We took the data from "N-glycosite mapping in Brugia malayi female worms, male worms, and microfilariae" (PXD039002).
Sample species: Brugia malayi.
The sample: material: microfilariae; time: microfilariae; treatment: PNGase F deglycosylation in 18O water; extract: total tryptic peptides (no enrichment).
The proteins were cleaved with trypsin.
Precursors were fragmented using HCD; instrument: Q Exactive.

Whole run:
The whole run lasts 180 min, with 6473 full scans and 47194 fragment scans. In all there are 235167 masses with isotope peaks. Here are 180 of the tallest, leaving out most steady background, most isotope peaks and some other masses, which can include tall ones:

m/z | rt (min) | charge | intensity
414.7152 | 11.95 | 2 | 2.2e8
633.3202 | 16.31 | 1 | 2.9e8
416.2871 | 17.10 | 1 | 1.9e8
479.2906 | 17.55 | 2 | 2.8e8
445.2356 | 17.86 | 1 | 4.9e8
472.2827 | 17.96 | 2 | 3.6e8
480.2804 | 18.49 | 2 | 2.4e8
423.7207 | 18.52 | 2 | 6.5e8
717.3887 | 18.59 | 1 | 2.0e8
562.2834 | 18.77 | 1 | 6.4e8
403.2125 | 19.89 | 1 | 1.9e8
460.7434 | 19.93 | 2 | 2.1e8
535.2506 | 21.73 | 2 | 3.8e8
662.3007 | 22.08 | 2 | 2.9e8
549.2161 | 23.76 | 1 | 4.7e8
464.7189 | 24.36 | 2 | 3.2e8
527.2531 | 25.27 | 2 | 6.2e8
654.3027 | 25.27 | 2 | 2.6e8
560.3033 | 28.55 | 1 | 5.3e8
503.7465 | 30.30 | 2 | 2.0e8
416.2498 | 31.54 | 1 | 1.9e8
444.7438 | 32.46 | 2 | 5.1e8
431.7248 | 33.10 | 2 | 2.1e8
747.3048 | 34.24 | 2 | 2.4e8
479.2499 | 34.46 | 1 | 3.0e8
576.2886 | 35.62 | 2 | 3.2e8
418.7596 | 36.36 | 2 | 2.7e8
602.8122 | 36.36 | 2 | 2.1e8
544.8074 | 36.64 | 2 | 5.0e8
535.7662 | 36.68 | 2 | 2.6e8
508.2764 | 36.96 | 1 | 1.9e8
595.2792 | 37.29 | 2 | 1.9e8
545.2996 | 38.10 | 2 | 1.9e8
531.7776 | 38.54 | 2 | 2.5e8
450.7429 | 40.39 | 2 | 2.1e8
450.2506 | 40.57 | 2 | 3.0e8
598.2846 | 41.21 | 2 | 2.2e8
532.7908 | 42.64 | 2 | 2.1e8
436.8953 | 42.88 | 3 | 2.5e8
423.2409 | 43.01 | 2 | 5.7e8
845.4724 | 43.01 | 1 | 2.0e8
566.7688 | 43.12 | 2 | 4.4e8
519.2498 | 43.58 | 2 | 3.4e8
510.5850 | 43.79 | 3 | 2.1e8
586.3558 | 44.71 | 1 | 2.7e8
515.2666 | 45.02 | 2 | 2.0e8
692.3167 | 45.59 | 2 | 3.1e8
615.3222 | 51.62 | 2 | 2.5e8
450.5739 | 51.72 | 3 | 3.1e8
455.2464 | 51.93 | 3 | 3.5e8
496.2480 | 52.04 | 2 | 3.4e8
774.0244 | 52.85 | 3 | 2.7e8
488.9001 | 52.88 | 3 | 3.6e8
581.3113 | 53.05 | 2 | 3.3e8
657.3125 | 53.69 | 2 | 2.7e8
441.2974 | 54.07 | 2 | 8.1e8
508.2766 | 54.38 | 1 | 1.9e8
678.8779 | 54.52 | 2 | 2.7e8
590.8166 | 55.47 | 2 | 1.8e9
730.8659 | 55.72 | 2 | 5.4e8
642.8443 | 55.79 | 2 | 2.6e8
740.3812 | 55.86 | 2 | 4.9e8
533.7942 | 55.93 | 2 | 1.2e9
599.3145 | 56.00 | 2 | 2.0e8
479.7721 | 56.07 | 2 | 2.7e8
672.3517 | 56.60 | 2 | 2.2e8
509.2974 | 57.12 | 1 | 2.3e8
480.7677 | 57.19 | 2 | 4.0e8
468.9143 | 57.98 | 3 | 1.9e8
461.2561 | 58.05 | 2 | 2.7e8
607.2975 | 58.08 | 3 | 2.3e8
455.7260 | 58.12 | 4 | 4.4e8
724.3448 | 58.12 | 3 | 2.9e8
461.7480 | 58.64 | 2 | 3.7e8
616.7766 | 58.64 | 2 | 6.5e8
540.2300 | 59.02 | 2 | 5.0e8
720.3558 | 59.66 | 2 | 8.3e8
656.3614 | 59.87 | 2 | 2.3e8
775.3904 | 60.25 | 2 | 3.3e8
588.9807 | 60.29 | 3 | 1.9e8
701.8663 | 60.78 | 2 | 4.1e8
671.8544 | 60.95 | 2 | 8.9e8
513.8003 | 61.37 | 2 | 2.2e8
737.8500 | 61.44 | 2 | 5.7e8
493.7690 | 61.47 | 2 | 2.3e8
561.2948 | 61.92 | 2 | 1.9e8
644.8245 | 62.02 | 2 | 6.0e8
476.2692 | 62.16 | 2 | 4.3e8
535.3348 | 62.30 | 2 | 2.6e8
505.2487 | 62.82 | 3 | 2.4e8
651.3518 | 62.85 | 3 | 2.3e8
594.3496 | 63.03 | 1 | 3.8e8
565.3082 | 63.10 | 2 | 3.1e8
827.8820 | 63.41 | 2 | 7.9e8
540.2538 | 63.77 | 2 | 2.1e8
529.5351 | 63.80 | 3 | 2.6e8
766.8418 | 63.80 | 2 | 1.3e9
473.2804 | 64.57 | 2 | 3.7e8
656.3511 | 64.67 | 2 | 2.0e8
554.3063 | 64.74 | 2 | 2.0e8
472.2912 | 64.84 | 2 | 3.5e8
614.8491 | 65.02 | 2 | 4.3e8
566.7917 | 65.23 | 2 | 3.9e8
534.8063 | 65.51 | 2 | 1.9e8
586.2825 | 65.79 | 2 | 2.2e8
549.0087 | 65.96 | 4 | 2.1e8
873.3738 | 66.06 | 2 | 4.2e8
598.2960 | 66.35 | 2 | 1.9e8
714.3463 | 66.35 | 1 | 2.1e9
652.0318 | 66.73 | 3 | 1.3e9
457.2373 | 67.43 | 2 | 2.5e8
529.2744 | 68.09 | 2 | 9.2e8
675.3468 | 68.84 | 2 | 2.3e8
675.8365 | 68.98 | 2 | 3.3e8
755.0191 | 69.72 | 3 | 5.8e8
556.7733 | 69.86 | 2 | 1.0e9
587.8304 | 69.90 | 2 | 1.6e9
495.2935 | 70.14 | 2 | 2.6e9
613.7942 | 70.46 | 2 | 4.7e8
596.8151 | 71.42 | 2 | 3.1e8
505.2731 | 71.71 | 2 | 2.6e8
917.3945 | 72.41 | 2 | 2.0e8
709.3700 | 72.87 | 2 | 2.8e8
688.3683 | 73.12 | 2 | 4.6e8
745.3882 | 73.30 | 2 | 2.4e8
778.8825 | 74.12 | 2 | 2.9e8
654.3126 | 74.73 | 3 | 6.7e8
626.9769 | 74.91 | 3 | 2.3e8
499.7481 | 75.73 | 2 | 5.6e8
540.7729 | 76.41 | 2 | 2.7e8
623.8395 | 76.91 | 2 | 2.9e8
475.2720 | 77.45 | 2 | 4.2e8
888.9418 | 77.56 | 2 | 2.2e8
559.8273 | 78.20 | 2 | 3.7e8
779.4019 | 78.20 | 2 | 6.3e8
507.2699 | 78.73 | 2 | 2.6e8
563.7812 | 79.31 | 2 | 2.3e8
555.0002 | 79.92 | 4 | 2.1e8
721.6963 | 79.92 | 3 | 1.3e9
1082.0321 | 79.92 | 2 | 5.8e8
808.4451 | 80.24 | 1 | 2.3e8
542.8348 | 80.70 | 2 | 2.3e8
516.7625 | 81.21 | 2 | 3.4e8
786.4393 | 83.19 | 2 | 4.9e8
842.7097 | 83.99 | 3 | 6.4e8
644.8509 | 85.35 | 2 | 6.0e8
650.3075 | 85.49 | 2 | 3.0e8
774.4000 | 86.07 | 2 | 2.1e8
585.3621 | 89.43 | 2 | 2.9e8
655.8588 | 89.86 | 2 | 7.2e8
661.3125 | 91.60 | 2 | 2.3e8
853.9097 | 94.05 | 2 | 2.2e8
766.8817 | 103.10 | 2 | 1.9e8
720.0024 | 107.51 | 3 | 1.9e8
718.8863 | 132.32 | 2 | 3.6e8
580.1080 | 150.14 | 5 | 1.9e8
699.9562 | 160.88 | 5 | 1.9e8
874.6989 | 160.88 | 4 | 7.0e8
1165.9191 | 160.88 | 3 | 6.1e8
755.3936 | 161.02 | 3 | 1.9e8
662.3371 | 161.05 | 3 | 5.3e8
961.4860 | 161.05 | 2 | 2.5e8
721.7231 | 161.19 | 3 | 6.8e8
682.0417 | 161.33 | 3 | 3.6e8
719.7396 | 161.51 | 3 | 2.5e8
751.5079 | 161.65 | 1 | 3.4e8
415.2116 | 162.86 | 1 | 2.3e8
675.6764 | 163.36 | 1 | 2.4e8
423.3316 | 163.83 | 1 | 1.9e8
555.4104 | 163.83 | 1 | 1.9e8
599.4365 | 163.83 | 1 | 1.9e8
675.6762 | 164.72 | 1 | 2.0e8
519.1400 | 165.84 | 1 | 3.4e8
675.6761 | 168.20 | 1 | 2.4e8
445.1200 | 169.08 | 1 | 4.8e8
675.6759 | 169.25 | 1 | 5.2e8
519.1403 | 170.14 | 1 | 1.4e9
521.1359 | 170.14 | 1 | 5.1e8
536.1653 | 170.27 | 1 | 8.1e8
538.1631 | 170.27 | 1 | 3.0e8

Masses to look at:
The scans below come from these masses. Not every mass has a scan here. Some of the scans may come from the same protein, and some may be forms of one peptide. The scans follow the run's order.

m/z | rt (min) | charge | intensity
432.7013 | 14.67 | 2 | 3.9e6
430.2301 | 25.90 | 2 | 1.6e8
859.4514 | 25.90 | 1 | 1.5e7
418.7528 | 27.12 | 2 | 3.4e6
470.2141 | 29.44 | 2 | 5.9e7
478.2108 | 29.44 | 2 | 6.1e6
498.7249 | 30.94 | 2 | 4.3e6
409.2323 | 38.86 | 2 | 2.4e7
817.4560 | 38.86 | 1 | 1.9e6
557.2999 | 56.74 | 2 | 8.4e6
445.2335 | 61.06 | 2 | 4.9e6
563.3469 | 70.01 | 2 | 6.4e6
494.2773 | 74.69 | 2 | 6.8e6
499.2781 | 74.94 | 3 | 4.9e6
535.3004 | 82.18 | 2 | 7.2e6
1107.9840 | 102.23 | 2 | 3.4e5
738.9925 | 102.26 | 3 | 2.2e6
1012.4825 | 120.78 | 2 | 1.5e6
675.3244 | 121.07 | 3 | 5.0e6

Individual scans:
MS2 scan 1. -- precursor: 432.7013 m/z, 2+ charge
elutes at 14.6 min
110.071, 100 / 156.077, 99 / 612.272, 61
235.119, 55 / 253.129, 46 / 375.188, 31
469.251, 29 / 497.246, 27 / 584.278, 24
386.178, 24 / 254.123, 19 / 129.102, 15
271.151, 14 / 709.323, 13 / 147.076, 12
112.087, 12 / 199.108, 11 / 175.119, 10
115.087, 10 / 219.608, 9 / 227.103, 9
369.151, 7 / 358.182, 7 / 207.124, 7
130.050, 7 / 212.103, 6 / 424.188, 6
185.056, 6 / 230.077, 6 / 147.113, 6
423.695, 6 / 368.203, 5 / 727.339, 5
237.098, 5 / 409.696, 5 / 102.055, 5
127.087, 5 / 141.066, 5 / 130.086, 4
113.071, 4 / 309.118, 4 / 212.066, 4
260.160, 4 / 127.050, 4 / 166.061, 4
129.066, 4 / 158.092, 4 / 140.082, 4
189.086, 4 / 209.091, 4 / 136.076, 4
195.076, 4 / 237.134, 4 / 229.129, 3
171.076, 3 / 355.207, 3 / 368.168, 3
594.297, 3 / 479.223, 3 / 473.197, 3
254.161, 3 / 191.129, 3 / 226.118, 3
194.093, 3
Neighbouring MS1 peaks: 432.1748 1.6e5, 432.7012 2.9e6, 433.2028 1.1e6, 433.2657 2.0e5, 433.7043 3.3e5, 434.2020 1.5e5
Identified fragments: 156.077 y(1) +H; 253.129 y(2) +P; 479.223 y(4) +PE; 375.188 y(6)(2+) +NR; 230.077 b(2) +DN; 386.178 b(3) +R; 612.272 b(5) +PE; 709.323 b(6) +P; 235.119 y(2)-H2O; 212.066 b(2)-H2O; 368.168 b(3)-H2O; 369.151 b(3)-NH3; 358.182 a(3); 584.278 a(5); 423.695 prec-H2O(2+); 424.188 prec-NH3(2+); 199.108 internal PE-CO; 209.091 internal PE-H2O; 227.103 internal PE; 254.161 internal RP; 271.151 internal NR; 368.203 internal NRP; 497.246 internal NRPE; 102.055 Imm-E; 110.071 Imm-H; 112.087 Imm-R-NH3
Possible peptides:
  DNRPEPH	95%

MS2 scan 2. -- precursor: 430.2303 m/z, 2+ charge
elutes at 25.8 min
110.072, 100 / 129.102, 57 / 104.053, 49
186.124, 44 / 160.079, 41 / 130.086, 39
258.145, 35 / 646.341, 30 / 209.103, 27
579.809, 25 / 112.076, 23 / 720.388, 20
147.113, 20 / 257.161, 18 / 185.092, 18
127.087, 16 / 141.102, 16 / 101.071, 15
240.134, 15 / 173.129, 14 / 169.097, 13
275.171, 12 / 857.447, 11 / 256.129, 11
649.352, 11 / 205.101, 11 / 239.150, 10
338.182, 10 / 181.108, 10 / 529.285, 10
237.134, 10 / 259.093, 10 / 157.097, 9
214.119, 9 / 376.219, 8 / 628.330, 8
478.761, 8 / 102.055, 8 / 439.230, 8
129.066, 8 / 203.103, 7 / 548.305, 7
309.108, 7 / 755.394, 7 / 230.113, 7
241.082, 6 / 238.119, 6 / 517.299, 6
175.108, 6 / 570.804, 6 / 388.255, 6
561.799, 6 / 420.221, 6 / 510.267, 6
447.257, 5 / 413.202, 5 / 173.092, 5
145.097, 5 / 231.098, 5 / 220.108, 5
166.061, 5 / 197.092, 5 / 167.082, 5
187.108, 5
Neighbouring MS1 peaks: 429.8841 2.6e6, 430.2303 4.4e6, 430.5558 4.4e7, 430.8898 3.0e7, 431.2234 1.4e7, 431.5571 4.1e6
Identified fragments: 147.113 y(1) +K; 275.171 y(2) +Q; 388.255 y(3) +I; 517.299 y(4) +E; 646.341 y(5) +E; 214.119 b(2) +NV; 129.102 y(1)-H2O; 130.086 y(1)-NH3; 257.161 y(2)-H2O; 258.145 y(2)-NH3; 628.330 y(5)-H2O; 197.092 b(2)-NH3; 186.124 a(2); 101.071 Imm-Q; 102.055 Imm-E
Possible peptides:
  NVEEIQK	98%
Further peaks fit a co-eluting peptide: MTTVHATTATQK/3 at m/z 430.56, with 376.219 y(3); 447.257 y(4); 548.305 y(5); 649.352 y(6); 720.388 y(7); 857.447 y(8)

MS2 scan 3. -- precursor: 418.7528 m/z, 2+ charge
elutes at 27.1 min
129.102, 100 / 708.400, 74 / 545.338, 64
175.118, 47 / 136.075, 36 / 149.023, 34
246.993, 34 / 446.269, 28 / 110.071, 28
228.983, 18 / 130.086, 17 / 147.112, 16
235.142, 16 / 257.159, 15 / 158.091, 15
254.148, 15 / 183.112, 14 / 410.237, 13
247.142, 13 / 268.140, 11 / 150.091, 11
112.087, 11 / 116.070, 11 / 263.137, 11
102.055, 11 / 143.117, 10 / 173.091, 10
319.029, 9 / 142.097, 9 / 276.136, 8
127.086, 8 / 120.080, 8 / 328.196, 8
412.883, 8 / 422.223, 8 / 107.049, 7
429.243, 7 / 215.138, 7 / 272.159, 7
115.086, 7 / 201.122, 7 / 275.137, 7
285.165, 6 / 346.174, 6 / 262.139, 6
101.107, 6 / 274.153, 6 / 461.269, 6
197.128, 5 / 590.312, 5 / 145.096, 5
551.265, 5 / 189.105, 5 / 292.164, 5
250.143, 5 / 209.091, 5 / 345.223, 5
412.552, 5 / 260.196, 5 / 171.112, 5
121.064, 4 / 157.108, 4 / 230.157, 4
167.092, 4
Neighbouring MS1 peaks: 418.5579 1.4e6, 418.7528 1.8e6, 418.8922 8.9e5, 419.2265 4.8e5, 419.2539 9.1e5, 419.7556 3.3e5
Identified fragments: 175.118 y(1) +R; 345.223 y(3) +AV; 446.269 y(4) +T; 545.338 y(5) +V; 708.400 y(6) +Y; 292.164 b(2) +KY; 157.108 y(1)-H2O; 158.091 y(1)-NH3; 257.159 y(2)-NH3; 328.196 y(3)-NH3; 429.243 y(4)-NH3; 274.153 b(2)-H2O; 275.137 b(2)-NH3; 101.107 a(1); 410.237 prec-NH3(2+); 254.148 internal VTA-H2O; 272.159 internal VTA; 112.087 Imm-R-NH3; 136.075 Imm-Y
Possible peptides:
  KYVTAVR	99%

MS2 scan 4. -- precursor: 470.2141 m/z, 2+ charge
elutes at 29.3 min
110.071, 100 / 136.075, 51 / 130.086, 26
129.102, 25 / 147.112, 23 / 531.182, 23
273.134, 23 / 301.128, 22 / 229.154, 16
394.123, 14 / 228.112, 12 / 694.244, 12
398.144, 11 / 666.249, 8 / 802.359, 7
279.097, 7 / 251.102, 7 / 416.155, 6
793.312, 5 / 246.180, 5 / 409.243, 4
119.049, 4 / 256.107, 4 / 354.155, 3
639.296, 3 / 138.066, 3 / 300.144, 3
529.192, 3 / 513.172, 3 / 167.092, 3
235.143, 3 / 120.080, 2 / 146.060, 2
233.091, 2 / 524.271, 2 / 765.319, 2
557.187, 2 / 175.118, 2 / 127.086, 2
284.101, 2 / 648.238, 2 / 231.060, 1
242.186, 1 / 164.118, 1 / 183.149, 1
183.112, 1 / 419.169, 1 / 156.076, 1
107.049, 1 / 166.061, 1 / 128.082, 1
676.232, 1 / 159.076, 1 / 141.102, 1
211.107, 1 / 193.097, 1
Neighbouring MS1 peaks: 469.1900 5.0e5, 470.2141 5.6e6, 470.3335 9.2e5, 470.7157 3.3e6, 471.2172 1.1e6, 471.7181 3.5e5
Identified fragments: 147.112 y(1) +K; 246.180 y(2) +V; 409.243 y(3) +Y; 524.271 y(4) +D; 639.296 y(5) +D; 802.359 y(6) +Y; 301.128 b(2) +HY; 416.155 b(3) +D; 531.182 b(4) +D; 694.244 b(5) +Y; 793.312 b(6) +V; 129.102 y(1)-H2O; 130.086 y(1)-NH3; 229.154 y(2)-NH3; 398.144 b(3)-H2O; 513.172 b(4)-H2O; 676.232 b(5)-H2O; 273.134 a(2); 666.249 a(5); 765.319 a(6); 231.060 internal DD; 251.102 internal YD-CO; 279.097 internal YD; 394.123 internal YDD; 557.187 internal YDDY; 110.071 Imm-H; 136.075 Imm-Y
Possible peptides:
  HYDDYVK	99%

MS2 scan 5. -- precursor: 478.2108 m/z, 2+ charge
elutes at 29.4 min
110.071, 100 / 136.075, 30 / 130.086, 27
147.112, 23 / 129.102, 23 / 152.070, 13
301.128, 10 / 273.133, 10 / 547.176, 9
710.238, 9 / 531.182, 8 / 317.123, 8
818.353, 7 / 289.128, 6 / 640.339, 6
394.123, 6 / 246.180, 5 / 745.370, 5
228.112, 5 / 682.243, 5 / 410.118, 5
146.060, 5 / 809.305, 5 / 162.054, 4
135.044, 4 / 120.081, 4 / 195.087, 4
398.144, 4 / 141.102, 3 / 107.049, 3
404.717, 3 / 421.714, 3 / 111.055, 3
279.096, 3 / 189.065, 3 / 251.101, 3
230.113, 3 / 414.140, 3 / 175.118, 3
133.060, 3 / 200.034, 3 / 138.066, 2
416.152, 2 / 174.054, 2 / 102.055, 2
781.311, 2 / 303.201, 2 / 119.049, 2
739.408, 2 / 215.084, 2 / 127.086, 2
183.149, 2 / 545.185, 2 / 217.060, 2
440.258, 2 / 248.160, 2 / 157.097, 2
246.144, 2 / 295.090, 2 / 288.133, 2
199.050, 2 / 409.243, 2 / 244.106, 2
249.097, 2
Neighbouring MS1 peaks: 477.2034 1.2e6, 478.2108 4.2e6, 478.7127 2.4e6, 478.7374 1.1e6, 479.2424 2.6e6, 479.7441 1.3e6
Identified fragments: nothing assigned
Possible peptides: no peptide assigned

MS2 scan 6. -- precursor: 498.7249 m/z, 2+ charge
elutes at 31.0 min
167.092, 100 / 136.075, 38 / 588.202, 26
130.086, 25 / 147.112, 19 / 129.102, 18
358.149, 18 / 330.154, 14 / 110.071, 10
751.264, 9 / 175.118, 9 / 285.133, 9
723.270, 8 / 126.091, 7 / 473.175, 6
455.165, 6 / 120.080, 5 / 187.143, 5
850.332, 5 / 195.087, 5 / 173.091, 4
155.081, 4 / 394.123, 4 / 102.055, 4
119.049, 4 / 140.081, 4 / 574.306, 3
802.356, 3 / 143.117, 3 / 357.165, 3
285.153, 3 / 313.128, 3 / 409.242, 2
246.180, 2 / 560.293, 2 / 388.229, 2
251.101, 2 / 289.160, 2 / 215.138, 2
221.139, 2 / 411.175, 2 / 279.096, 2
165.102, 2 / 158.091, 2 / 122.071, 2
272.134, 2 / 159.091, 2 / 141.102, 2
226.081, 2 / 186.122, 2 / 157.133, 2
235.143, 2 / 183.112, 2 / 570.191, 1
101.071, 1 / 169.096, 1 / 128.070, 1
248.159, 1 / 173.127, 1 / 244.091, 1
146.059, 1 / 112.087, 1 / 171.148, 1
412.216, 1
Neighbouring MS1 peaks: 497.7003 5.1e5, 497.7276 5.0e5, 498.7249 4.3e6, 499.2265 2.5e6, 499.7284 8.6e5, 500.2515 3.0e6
Relative to scan 4, this peptide measures about 57.02 Da heavier. Recurring here: scan 4's y(1), y(2), y(3) and y(6). Moved by the same mass: that scan's b(2) to 358.149, b(3) to 473.175, b(4) to 588.202, b(5) to 751.264, b(6) to 850.332.
Identified fragments: 147.112 y(1) +K; 246.180 y(2) +V; 409.242 y(3) +Y; 802.356 y(6) +YDD; 358.149 b(2) +H[Carbamidomethyl]Y; 473.175 b(3) +D; 588.202 b(4) +D; 751.264 b(5) +Y; 850.332 b(6) +V; 129.102 y(1)-H2O; 130.086 y(1)-NH3; 455.165 b(3)-H2O; 570.191 b(4)-H2O; 167.092 a(1); 330.154 a(2); 723.270 a(5); 251.101 internal YD-CO; 279.096 internal YD; 394.123 internal YDD; 110.071 Imm-H; 136.075 Imm-Y
Possible peptides:
  H[Carbamidomethyl]YDDYVK	75%
  [Carbamidomethyl]-HYDDYVK	15%
These differ only in where the modification sits.

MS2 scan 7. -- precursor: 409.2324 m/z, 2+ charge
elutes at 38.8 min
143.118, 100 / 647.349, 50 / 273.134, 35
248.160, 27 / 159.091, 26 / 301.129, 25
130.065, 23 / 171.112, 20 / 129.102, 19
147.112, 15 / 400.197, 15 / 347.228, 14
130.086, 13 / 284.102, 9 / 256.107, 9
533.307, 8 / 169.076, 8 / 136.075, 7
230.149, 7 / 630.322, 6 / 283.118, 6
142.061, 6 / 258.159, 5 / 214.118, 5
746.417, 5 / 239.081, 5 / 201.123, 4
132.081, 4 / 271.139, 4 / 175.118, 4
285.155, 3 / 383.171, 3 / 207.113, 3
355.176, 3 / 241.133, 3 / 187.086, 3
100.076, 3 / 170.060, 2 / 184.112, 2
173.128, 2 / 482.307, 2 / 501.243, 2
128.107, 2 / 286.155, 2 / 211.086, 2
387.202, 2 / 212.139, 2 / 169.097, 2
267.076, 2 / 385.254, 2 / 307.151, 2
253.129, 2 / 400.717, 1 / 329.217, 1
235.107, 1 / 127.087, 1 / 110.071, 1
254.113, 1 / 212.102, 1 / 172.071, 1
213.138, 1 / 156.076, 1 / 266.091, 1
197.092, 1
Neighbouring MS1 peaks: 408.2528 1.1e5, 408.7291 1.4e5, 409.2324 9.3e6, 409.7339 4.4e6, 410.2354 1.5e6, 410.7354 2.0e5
Identified fragments: 147.112 y(1) +K; 248.160 y(2) +T; 347.228 y(3) +V; 533.307 y(4) +W; 647.349 y(5) +N; 746.417 y(6) +V; 171.112 b(2) +AV; 285.155 b(3) +N; 129.102 y(1)-H2O; 130.086 y(1)-NH3; 230.149 y(2)-H2O; 329.217 y(3)-H2O; 630.322 y(5)-NH3; 143.118 a(2); 400.717 prec-NH3(2+); 173.128 internal VT-CO; 201.123 internal VT; 214.118 internal VN; 258.159 internal WV-CO; 273.134 internal NW-CO; 286.155 internal WV; 301.129 internal NW; 387.202 internal WVT; 400.197 internal VNW; 501.243 internal NWVT; 159.091 Imm-W
Possible peptides:
  AVNWVTK	99%

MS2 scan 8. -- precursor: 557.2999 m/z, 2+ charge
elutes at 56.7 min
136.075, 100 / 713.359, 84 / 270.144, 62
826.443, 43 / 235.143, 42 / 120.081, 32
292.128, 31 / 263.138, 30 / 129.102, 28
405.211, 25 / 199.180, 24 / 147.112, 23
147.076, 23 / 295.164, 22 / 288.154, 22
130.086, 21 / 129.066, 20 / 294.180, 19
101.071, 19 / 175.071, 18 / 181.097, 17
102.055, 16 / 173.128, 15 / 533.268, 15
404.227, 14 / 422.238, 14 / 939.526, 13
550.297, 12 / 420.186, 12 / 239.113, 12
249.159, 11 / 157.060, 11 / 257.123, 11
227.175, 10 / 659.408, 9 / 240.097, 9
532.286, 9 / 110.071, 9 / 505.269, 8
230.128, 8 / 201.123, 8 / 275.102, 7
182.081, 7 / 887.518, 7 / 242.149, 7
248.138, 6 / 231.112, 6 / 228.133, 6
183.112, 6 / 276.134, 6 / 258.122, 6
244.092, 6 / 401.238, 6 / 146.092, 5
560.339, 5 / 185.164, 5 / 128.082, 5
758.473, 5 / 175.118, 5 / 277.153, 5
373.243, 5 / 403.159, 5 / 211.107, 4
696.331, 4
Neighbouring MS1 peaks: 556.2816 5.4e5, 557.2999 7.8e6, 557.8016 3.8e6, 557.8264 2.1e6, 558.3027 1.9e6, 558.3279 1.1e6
Identified fragments: 147.112 y(1) +K; 294.180 y(2) +F; 422.238 y(3) +Q; 550.297 y(4) +Q; 713.359 y(5) +Y; 826.443 y(6) +I; 939.526 y(7) +L; 175.071 b(2) +SS; 288.154 b(3) +L; 401.238 b(4) +I; 129.102 y(1)-H2O; 130.086 y(1)-NH3; 277.153 y(2)-NH3; 404.227 y(3)-H2O; 405.211 y(3)-NH3; 532.286 y(4)-H2O; 533.268 y(4)-NH3; 696.331 y(5)-NH3; 505.269 y(8)-NH3(2+); 157.060 b(2)-H2O; 270.144 b(3)-H2O; 147.076 a(2); 373.243 a(4); 173.128 internal SL-CO; 183.112 internal SL-H2O; 199.180 internal LI-CO; 201.123 internal SL; 227.175 internal LI; 248.138 internal QF-CO; 257.123 internal QQ; 276.134 internal QF; 292.128 internal YQ; 420.186 internal YQQ; 101.071 Imm-Q; 120.081 Imm-F; 136.075 Imm-Y
Possible peptides:
  SSLIYQQFK	99%

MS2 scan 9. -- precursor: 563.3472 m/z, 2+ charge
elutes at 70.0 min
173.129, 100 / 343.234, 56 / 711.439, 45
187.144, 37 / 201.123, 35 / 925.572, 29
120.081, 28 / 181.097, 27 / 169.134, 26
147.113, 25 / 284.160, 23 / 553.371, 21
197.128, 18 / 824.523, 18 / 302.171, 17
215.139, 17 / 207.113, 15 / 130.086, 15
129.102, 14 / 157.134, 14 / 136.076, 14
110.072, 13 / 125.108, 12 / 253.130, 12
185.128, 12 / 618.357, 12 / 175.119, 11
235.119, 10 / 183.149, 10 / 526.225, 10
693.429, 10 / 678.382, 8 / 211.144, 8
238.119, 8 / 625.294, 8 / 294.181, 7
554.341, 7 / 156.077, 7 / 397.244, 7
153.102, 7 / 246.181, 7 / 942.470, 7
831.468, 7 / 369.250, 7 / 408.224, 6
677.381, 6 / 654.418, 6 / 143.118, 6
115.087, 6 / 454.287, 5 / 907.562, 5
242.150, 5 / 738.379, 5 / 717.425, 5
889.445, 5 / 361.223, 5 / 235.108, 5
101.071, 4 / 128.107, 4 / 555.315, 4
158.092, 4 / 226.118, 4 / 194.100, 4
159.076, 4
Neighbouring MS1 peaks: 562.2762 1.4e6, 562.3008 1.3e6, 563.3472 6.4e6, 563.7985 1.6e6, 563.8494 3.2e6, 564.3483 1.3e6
Identified fragments: 147.113 y(1) +K; 246.181 y(2) +V; 343.234 y(3) +P; 553.371 y(5) +PL; 654.418 y(6) +T; 711.439 y(7) +G; 824.523 y(8) +L; 925.572 y(9) +T; 201.123 b(2) +SL; 302.171 b(3) +T; 129.102 y(1)-H2O; 130.086 y(1)-NH3; 693.429 y(7)-H2O; 907.562 y(9)-H2O; 454.287 y(9)-H2O(2+); 284.160 b(3)-H2O; 397.244 b(4)-H2O; 555.315 b(6)-H2O; 173.129 a(2); 554.341 prec-H2O(2+); 159.076 internal GT; 169.134 internal PV-CO; 183.149 internal PL-CO; 187.144 internal LT-CO; 197.128 internal PV; 211.144 internal PL; 215.139 internal LT
Possible peptides:
  SLTLGTPLPVK	99%

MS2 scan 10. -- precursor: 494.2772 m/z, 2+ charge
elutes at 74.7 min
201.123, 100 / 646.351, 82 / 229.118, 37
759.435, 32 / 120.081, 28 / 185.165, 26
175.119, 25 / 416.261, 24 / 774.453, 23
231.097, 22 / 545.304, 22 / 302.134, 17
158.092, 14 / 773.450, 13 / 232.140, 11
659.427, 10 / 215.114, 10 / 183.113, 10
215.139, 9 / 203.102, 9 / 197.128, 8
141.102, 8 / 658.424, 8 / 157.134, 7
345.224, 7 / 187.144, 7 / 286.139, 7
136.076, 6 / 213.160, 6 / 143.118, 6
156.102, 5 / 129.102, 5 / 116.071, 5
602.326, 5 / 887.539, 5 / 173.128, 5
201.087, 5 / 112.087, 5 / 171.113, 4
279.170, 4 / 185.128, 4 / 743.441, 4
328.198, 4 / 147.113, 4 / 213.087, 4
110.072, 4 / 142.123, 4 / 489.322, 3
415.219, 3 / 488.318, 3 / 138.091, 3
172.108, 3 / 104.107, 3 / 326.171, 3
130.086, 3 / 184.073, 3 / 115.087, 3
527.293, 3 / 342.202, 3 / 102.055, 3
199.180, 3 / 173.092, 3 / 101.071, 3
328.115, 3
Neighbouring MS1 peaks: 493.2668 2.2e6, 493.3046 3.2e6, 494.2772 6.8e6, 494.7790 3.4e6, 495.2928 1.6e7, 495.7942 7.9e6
Identified fragments: 175.119 y(1) +R; 232.140 y(2) +G; 345.224 y(3) +I; 416.261 y(4) +A; 545.304 y(5) +E; 646.351 y(6) +T; 759.435 y(7) +I; 229.118 b(2) +DL; 342.202 b(3) +I; 158.092 y(1)-NH3; 215.114 y(2)-NH3; 328.198 y(3)-NH3; 527.293 y(5)-H2O; 201.123 a(2); 143.118 internal IG-CO; 157.134 internal AI-CO; 171.113 internal IG; 173.092 internal EA-CO; 185.128 internal AI; 187.144 internal IT-CO; 197.128 internal IT-H2O; 201.087 internal EA; 203.102 internal TE-CO; 213.087 internal TE-H2O; 215.139 internal IT; 231.097 internal TE; 302.134 internal TEA; 415.219 internal ITEA; 102.055 Imm-E; 112.087 Imm-R-NH3
Possible peptides:
  DLITEAIGR	99%

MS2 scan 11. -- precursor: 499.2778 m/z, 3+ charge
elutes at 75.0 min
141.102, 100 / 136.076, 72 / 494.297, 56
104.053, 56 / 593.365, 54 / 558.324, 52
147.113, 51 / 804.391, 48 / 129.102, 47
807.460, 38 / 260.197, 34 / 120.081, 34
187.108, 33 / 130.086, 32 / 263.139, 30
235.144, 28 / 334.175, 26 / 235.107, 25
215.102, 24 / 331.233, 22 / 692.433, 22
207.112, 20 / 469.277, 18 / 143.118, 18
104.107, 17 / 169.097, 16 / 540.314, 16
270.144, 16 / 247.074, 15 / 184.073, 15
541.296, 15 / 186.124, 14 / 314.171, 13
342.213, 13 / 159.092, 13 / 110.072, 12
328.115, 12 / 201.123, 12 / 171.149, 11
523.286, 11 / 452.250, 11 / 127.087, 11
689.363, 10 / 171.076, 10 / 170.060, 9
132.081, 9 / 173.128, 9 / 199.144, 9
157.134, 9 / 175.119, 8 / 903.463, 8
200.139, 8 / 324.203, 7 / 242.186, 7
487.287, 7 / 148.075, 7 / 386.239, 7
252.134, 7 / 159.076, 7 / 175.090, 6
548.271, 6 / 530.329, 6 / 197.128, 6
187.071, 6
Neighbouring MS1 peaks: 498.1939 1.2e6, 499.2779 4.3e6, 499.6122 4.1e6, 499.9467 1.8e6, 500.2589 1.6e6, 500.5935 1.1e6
Identified fragments: nothing assigned
Possible peptides: unidentified

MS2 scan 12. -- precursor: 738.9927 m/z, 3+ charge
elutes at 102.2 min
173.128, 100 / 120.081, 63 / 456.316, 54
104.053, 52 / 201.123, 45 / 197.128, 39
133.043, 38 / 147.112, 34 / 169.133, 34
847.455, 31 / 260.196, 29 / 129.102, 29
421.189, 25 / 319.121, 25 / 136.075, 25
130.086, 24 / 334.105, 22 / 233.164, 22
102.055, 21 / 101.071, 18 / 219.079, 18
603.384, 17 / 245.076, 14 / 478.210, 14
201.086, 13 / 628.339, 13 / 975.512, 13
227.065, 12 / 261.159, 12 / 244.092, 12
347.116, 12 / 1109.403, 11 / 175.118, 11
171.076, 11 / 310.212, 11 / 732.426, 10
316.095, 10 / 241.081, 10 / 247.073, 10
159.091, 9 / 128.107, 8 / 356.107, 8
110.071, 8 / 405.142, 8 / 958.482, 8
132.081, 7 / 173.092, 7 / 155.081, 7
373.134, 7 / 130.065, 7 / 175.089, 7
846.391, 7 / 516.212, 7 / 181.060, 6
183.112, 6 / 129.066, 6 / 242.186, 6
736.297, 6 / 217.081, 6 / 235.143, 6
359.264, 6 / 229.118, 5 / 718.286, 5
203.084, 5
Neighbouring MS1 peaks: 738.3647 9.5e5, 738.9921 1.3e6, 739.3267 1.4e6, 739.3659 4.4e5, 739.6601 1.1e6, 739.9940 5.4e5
Identified fragments: 147.112 y(1) +K; 260.196 y(2) +I; 359.264 y(3) +V; 456.316 y(4) +P; 603.384 y(5) +F; 732.426 y(6) +E; 847.455 y(7) +D; 975.512 y(8) +Q; 201.123 b(2) +TV; 736.297 b(7); 1109.403 b(10) +EED; 129.102 y(1)-H2O; 130.086 y(1)-NH3; 242.186 y(2)-H2O; 958.482 y(8)-NH3; 183.112 b(2)-H2O; 516.212 b(5)-H2O; 718.286 b(7)-H2O; 173.128 a(2); 169.133 internal PV-CO; 173.092 internal AE-CO; 175.089 internal MA-CO; 197.128 internal PV; 201.086 internal AE; 203.084 internal MA; 217.081 internal ED-CO; 219.079 internal MS; 227.065 internal ED-H2O; 244.092 internal QD; 245.076 internal ED; 247.073 internal DM; 310.212 internal PVI; 316.095 internal MSD-H2O; 334.105 internal MSD; 373.134 internal QDE; 405.142 internal SDMA; 101.071 Imm-Q; 102.055 Imm-E; 104.053 Imm-M; 120.081 Imm-F
Possible peptides:
  TVMSDMAEEDMQDEFPVIK	99%

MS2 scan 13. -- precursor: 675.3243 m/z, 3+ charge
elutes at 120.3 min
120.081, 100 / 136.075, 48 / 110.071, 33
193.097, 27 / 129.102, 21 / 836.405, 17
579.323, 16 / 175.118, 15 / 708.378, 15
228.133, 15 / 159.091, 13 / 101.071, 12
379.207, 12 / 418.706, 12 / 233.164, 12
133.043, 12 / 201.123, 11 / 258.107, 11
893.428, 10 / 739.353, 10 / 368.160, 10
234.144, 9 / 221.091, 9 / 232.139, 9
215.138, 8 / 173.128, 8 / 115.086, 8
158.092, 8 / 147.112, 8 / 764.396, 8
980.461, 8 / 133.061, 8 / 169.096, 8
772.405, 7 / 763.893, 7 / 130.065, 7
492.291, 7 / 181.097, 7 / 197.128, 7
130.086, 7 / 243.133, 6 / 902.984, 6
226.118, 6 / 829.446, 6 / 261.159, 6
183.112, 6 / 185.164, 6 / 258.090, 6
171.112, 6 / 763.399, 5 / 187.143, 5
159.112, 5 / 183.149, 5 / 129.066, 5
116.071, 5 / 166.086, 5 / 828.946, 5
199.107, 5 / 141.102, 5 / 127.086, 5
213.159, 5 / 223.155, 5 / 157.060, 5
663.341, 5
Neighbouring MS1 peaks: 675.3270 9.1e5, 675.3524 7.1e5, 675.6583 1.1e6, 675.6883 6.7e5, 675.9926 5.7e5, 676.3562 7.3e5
Identified fragments: 175.118 y(1) +R; 232.139 y(2) +G; 379.207 y(3) +F; 492.291 y(4) +L; 579.323 y(5) +S; 739.353 y(6) +C[Carbamidomethyl]; 836.405 y(7) +P; 418.706 y(7)(2+); 893.428 y(8) +G; 980.461 y(9) +S; 201.123 b(2) +LS; 158.092 y(1)-NH3; 183.112 b(2)-H2O; 173.128 a(2); 101.071 Imm-Q; 120.081 Imm-F; 133.043 Imm-C(cam)
Possible peptides:
  LSVQELVDC[Carbamidomethyl]SGPC[Carbamidomethyl]SLFGR	99%

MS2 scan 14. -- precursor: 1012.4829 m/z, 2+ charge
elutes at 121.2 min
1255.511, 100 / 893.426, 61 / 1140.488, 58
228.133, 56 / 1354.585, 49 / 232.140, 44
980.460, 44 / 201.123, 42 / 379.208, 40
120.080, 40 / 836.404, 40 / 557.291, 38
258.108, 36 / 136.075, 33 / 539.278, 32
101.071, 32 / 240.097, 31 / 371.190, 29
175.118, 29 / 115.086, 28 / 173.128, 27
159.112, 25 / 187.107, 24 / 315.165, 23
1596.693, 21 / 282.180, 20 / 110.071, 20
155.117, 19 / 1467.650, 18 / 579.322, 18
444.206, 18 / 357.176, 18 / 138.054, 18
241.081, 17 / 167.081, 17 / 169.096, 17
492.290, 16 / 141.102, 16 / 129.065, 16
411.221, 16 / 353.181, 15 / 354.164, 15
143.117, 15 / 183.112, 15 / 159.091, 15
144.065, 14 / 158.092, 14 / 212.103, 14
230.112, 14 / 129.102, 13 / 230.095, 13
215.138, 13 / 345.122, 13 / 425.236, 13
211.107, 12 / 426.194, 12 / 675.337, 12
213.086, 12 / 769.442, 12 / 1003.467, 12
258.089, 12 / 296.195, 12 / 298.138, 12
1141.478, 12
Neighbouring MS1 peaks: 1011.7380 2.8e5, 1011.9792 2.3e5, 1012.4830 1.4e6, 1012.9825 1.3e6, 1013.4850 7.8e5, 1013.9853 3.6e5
Same neutral mass as scan 13, at another charge. Shared peaks include scan 13's y(1), y(2), y(3), y(4), y(5), y(7), y(8) and y(9).
Identified fragments: 175.118 y(1) +R; 232.140 y(2) +G; 379.208 y(3) +F; 492.290 y(4) +L; 579.322 y(5) +S; 836.404 y(7) +PC[Carbamidomethyl]; 893.426 y(8) +G; 980.460 y(9) +S; 1140.488 y(10) +C[Carbamidomethyl]; 1255.511 y(11) +D; 1354.585 y(12) +V; 201.123 b(2) +LS; 557.291 b(5) +VQE; 769.442 b(7) +LV; 158.092 y(1)-NH3; 183.112 b(2)-H2O; 282.180 b(3)-H2O; 411.221 b(4)-NH3; 539.278 b(5)-H2O; 173.128 a(2); 1003.467 prec-H2O(2+); 159.112 internal SV-CO; 169.096 internal SV-H2O; 187.107 internal SV; 228.133 internal VQ; 230.095 internal PC[Carbamidomethyl]-CO; 230.112 internal QE-CO; 240.097 internal QE-H2O; 258.089 internal PC[Carbamidomethyl]; 258.108 internal QE; 315.165 internal SVQ; 345.122 internal PC[Carbamidomethyl]S; 353.181 internal QEL-H2O; 357.176 internal VQE; 371.190 internal QEL; 444.206 internal SVQE; 101.071 Imm-Q; 120.080 Imm-F
Possible peptides:
  LSVQELVDC[Carbamidomethyl]SGPC[Carbamidomethyl]SLFGR	99%

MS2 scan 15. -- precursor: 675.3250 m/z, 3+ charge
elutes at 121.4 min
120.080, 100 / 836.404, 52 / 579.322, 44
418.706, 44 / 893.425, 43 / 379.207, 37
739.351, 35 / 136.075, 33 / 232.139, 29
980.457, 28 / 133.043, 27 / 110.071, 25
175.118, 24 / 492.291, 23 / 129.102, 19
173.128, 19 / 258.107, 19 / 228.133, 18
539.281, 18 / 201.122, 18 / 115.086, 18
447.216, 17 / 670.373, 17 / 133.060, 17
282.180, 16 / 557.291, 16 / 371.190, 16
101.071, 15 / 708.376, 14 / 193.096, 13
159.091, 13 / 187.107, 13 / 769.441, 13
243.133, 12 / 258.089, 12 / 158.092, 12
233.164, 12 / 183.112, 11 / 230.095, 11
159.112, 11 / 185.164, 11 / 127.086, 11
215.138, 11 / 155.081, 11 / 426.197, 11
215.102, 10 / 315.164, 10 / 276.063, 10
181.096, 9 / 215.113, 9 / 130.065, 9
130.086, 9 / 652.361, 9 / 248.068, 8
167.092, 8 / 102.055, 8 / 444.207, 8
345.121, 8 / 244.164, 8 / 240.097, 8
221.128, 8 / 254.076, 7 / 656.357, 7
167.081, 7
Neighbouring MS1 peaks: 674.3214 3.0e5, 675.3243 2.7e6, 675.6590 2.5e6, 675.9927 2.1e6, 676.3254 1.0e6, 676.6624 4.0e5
The same neutral mass as scan 14, in a different charge state and at about the same time. The peaks in common include scan 14's y(1), y(2), y(3), y(4), y(5), y(7), y(8) and y(9).
Identified fragments: 175.118 y(1) +R; 232.139 y(2) +G; 379.207 y(3) +F; 492.291 y(4) +L; 579.322 y(5) +S; 739.351 y(6) +C[Carbamidomethyl]; 836.404 y(7) +P; 418.706 y(7)(2+); 893.425 y(8) +G; 447.216 y(8)(2+); 980.457 y(9) +S; 201.122 b(2) +LS; 557.291 b(5) +VQE; 670.373 b(6) +L; 769.441 b(7) +V; 158.092 y(1)-NH3; 215.113 y(2)-NH3; 183.112 b(2)-H2O; 282.180 b(3)-H2O; 539.281 b(5)-H2O; 652.361 b(6)-H2O; 173.128 a(2); 127.086 internal GP-CO; 155.081 internal GP; 159.112 internal SV-CO; 187.107 internal SV; 215.102 internal VD; 215.138 internal EL-CO; 228.133 internal VQ; 230.095 internal PC[Carbamidomethyl]-CO; 240.097 internal QE-H2O; 243.133 internal EL; 248.068 internal C[Carbamidomethyl]S; 258.089 internal PC[Carbamidomethyl]; 258.107 internal QE; 276.063 internal DC[Carbamidomethyl]; 315.164 internal SVQ; 345.121 internal PC[Carbamidomethyl]S; 371.190 internal QEL; 444.207 internal SVQE; 101.071 Imm-Q; 102.055 Imm-E; 120.080 Imm-F; 133.043 Imm-C(cam)
Possible peptides:
  LSVQELVDC[Carbamidomethyl]SGPC[Carbamidomethyl]SLFGR	99%

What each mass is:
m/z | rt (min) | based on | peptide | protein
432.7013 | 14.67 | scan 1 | DNRPEPH | Cahepsin L-like non-peptiedase homolog (Q75PZ6)
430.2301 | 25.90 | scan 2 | NVEEIQK | Cahepsin L-like non-peptiedase homolog (Q75PZ6)
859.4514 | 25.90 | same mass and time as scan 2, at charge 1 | NVEEIQK | Cahepsin L-like non-peptiedase homolog (Q75PZ6)
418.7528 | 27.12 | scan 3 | KYVTAVR | Cahepsin L-like non-peptiedase homolog (Q75PZ6)
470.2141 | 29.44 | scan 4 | HYDDYVK | Cahepsin L-like non-peptiedase homolog (Q75PZ6)
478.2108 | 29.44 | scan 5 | unassigned | -
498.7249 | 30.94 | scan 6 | H[Carbamidomethyl]YDDYVK (site uncertain) | Cahepsin L-like non-peptiedase homolog (Q75PZ6)
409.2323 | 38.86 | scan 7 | AVNWVTK | Cahepsin L-like non-peptiedase homolog (Q75PZ6)
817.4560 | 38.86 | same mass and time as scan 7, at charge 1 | AVNWVTK | Cahepsin L-like non-peptiedase homolog (Q75PZ6)
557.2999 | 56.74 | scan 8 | SSLIYQQFK | Cahepsin L-like non-peptiedase homolog (Q75PZ6)
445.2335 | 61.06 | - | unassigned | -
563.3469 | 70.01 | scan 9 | SLTLGTPLPVK | Bm1_50845
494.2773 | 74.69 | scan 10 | DLITEAIGR | Bm1_50845
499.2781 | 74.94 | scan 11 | unassigned | -
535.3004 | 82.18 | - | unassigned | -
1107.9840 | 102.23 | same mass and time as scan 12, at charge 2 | TVMSDMAEEDMQDEFPVIK | Cahepsin L-like non-peptiedase homolog (Q75PZ6)
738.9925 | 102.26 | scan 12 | TVMSDMAEEDMQDEFPVIK | Cahepsin L-like non-peptiedase homolog (Q75PZ6)
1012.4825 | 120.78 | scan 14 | LSVQELVDC[Carbamidomethyl]SGPC[Carbamidomethyl]SLFGR | a variant or close relative of Cahepsin L-like non-peptiedase homolog (Q75PZ6)
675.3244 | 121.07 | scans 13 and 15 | LSVQELVDC[Carbamidomethyl]SGPC[Carbamidomethyl]SLFGR | a variant or close relative of Cahepsin L-like non-peptiedase homolog (Q75PZ6)

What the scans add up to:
- Scans 1, 2, 3, 4, 6, 7, 8, 12, 13, 14 and 15: 8 peptides of Cahepsin L-like non-peptiedase homolog (Q75PZ6) or of its close relatives.
- Scans 9 and 10: 2 peptides of Elongation factor Ts, mitochondrial (Bm1_50845, A8QE76). These scans cover residues 167-175 and 246-256 of its 331 residues.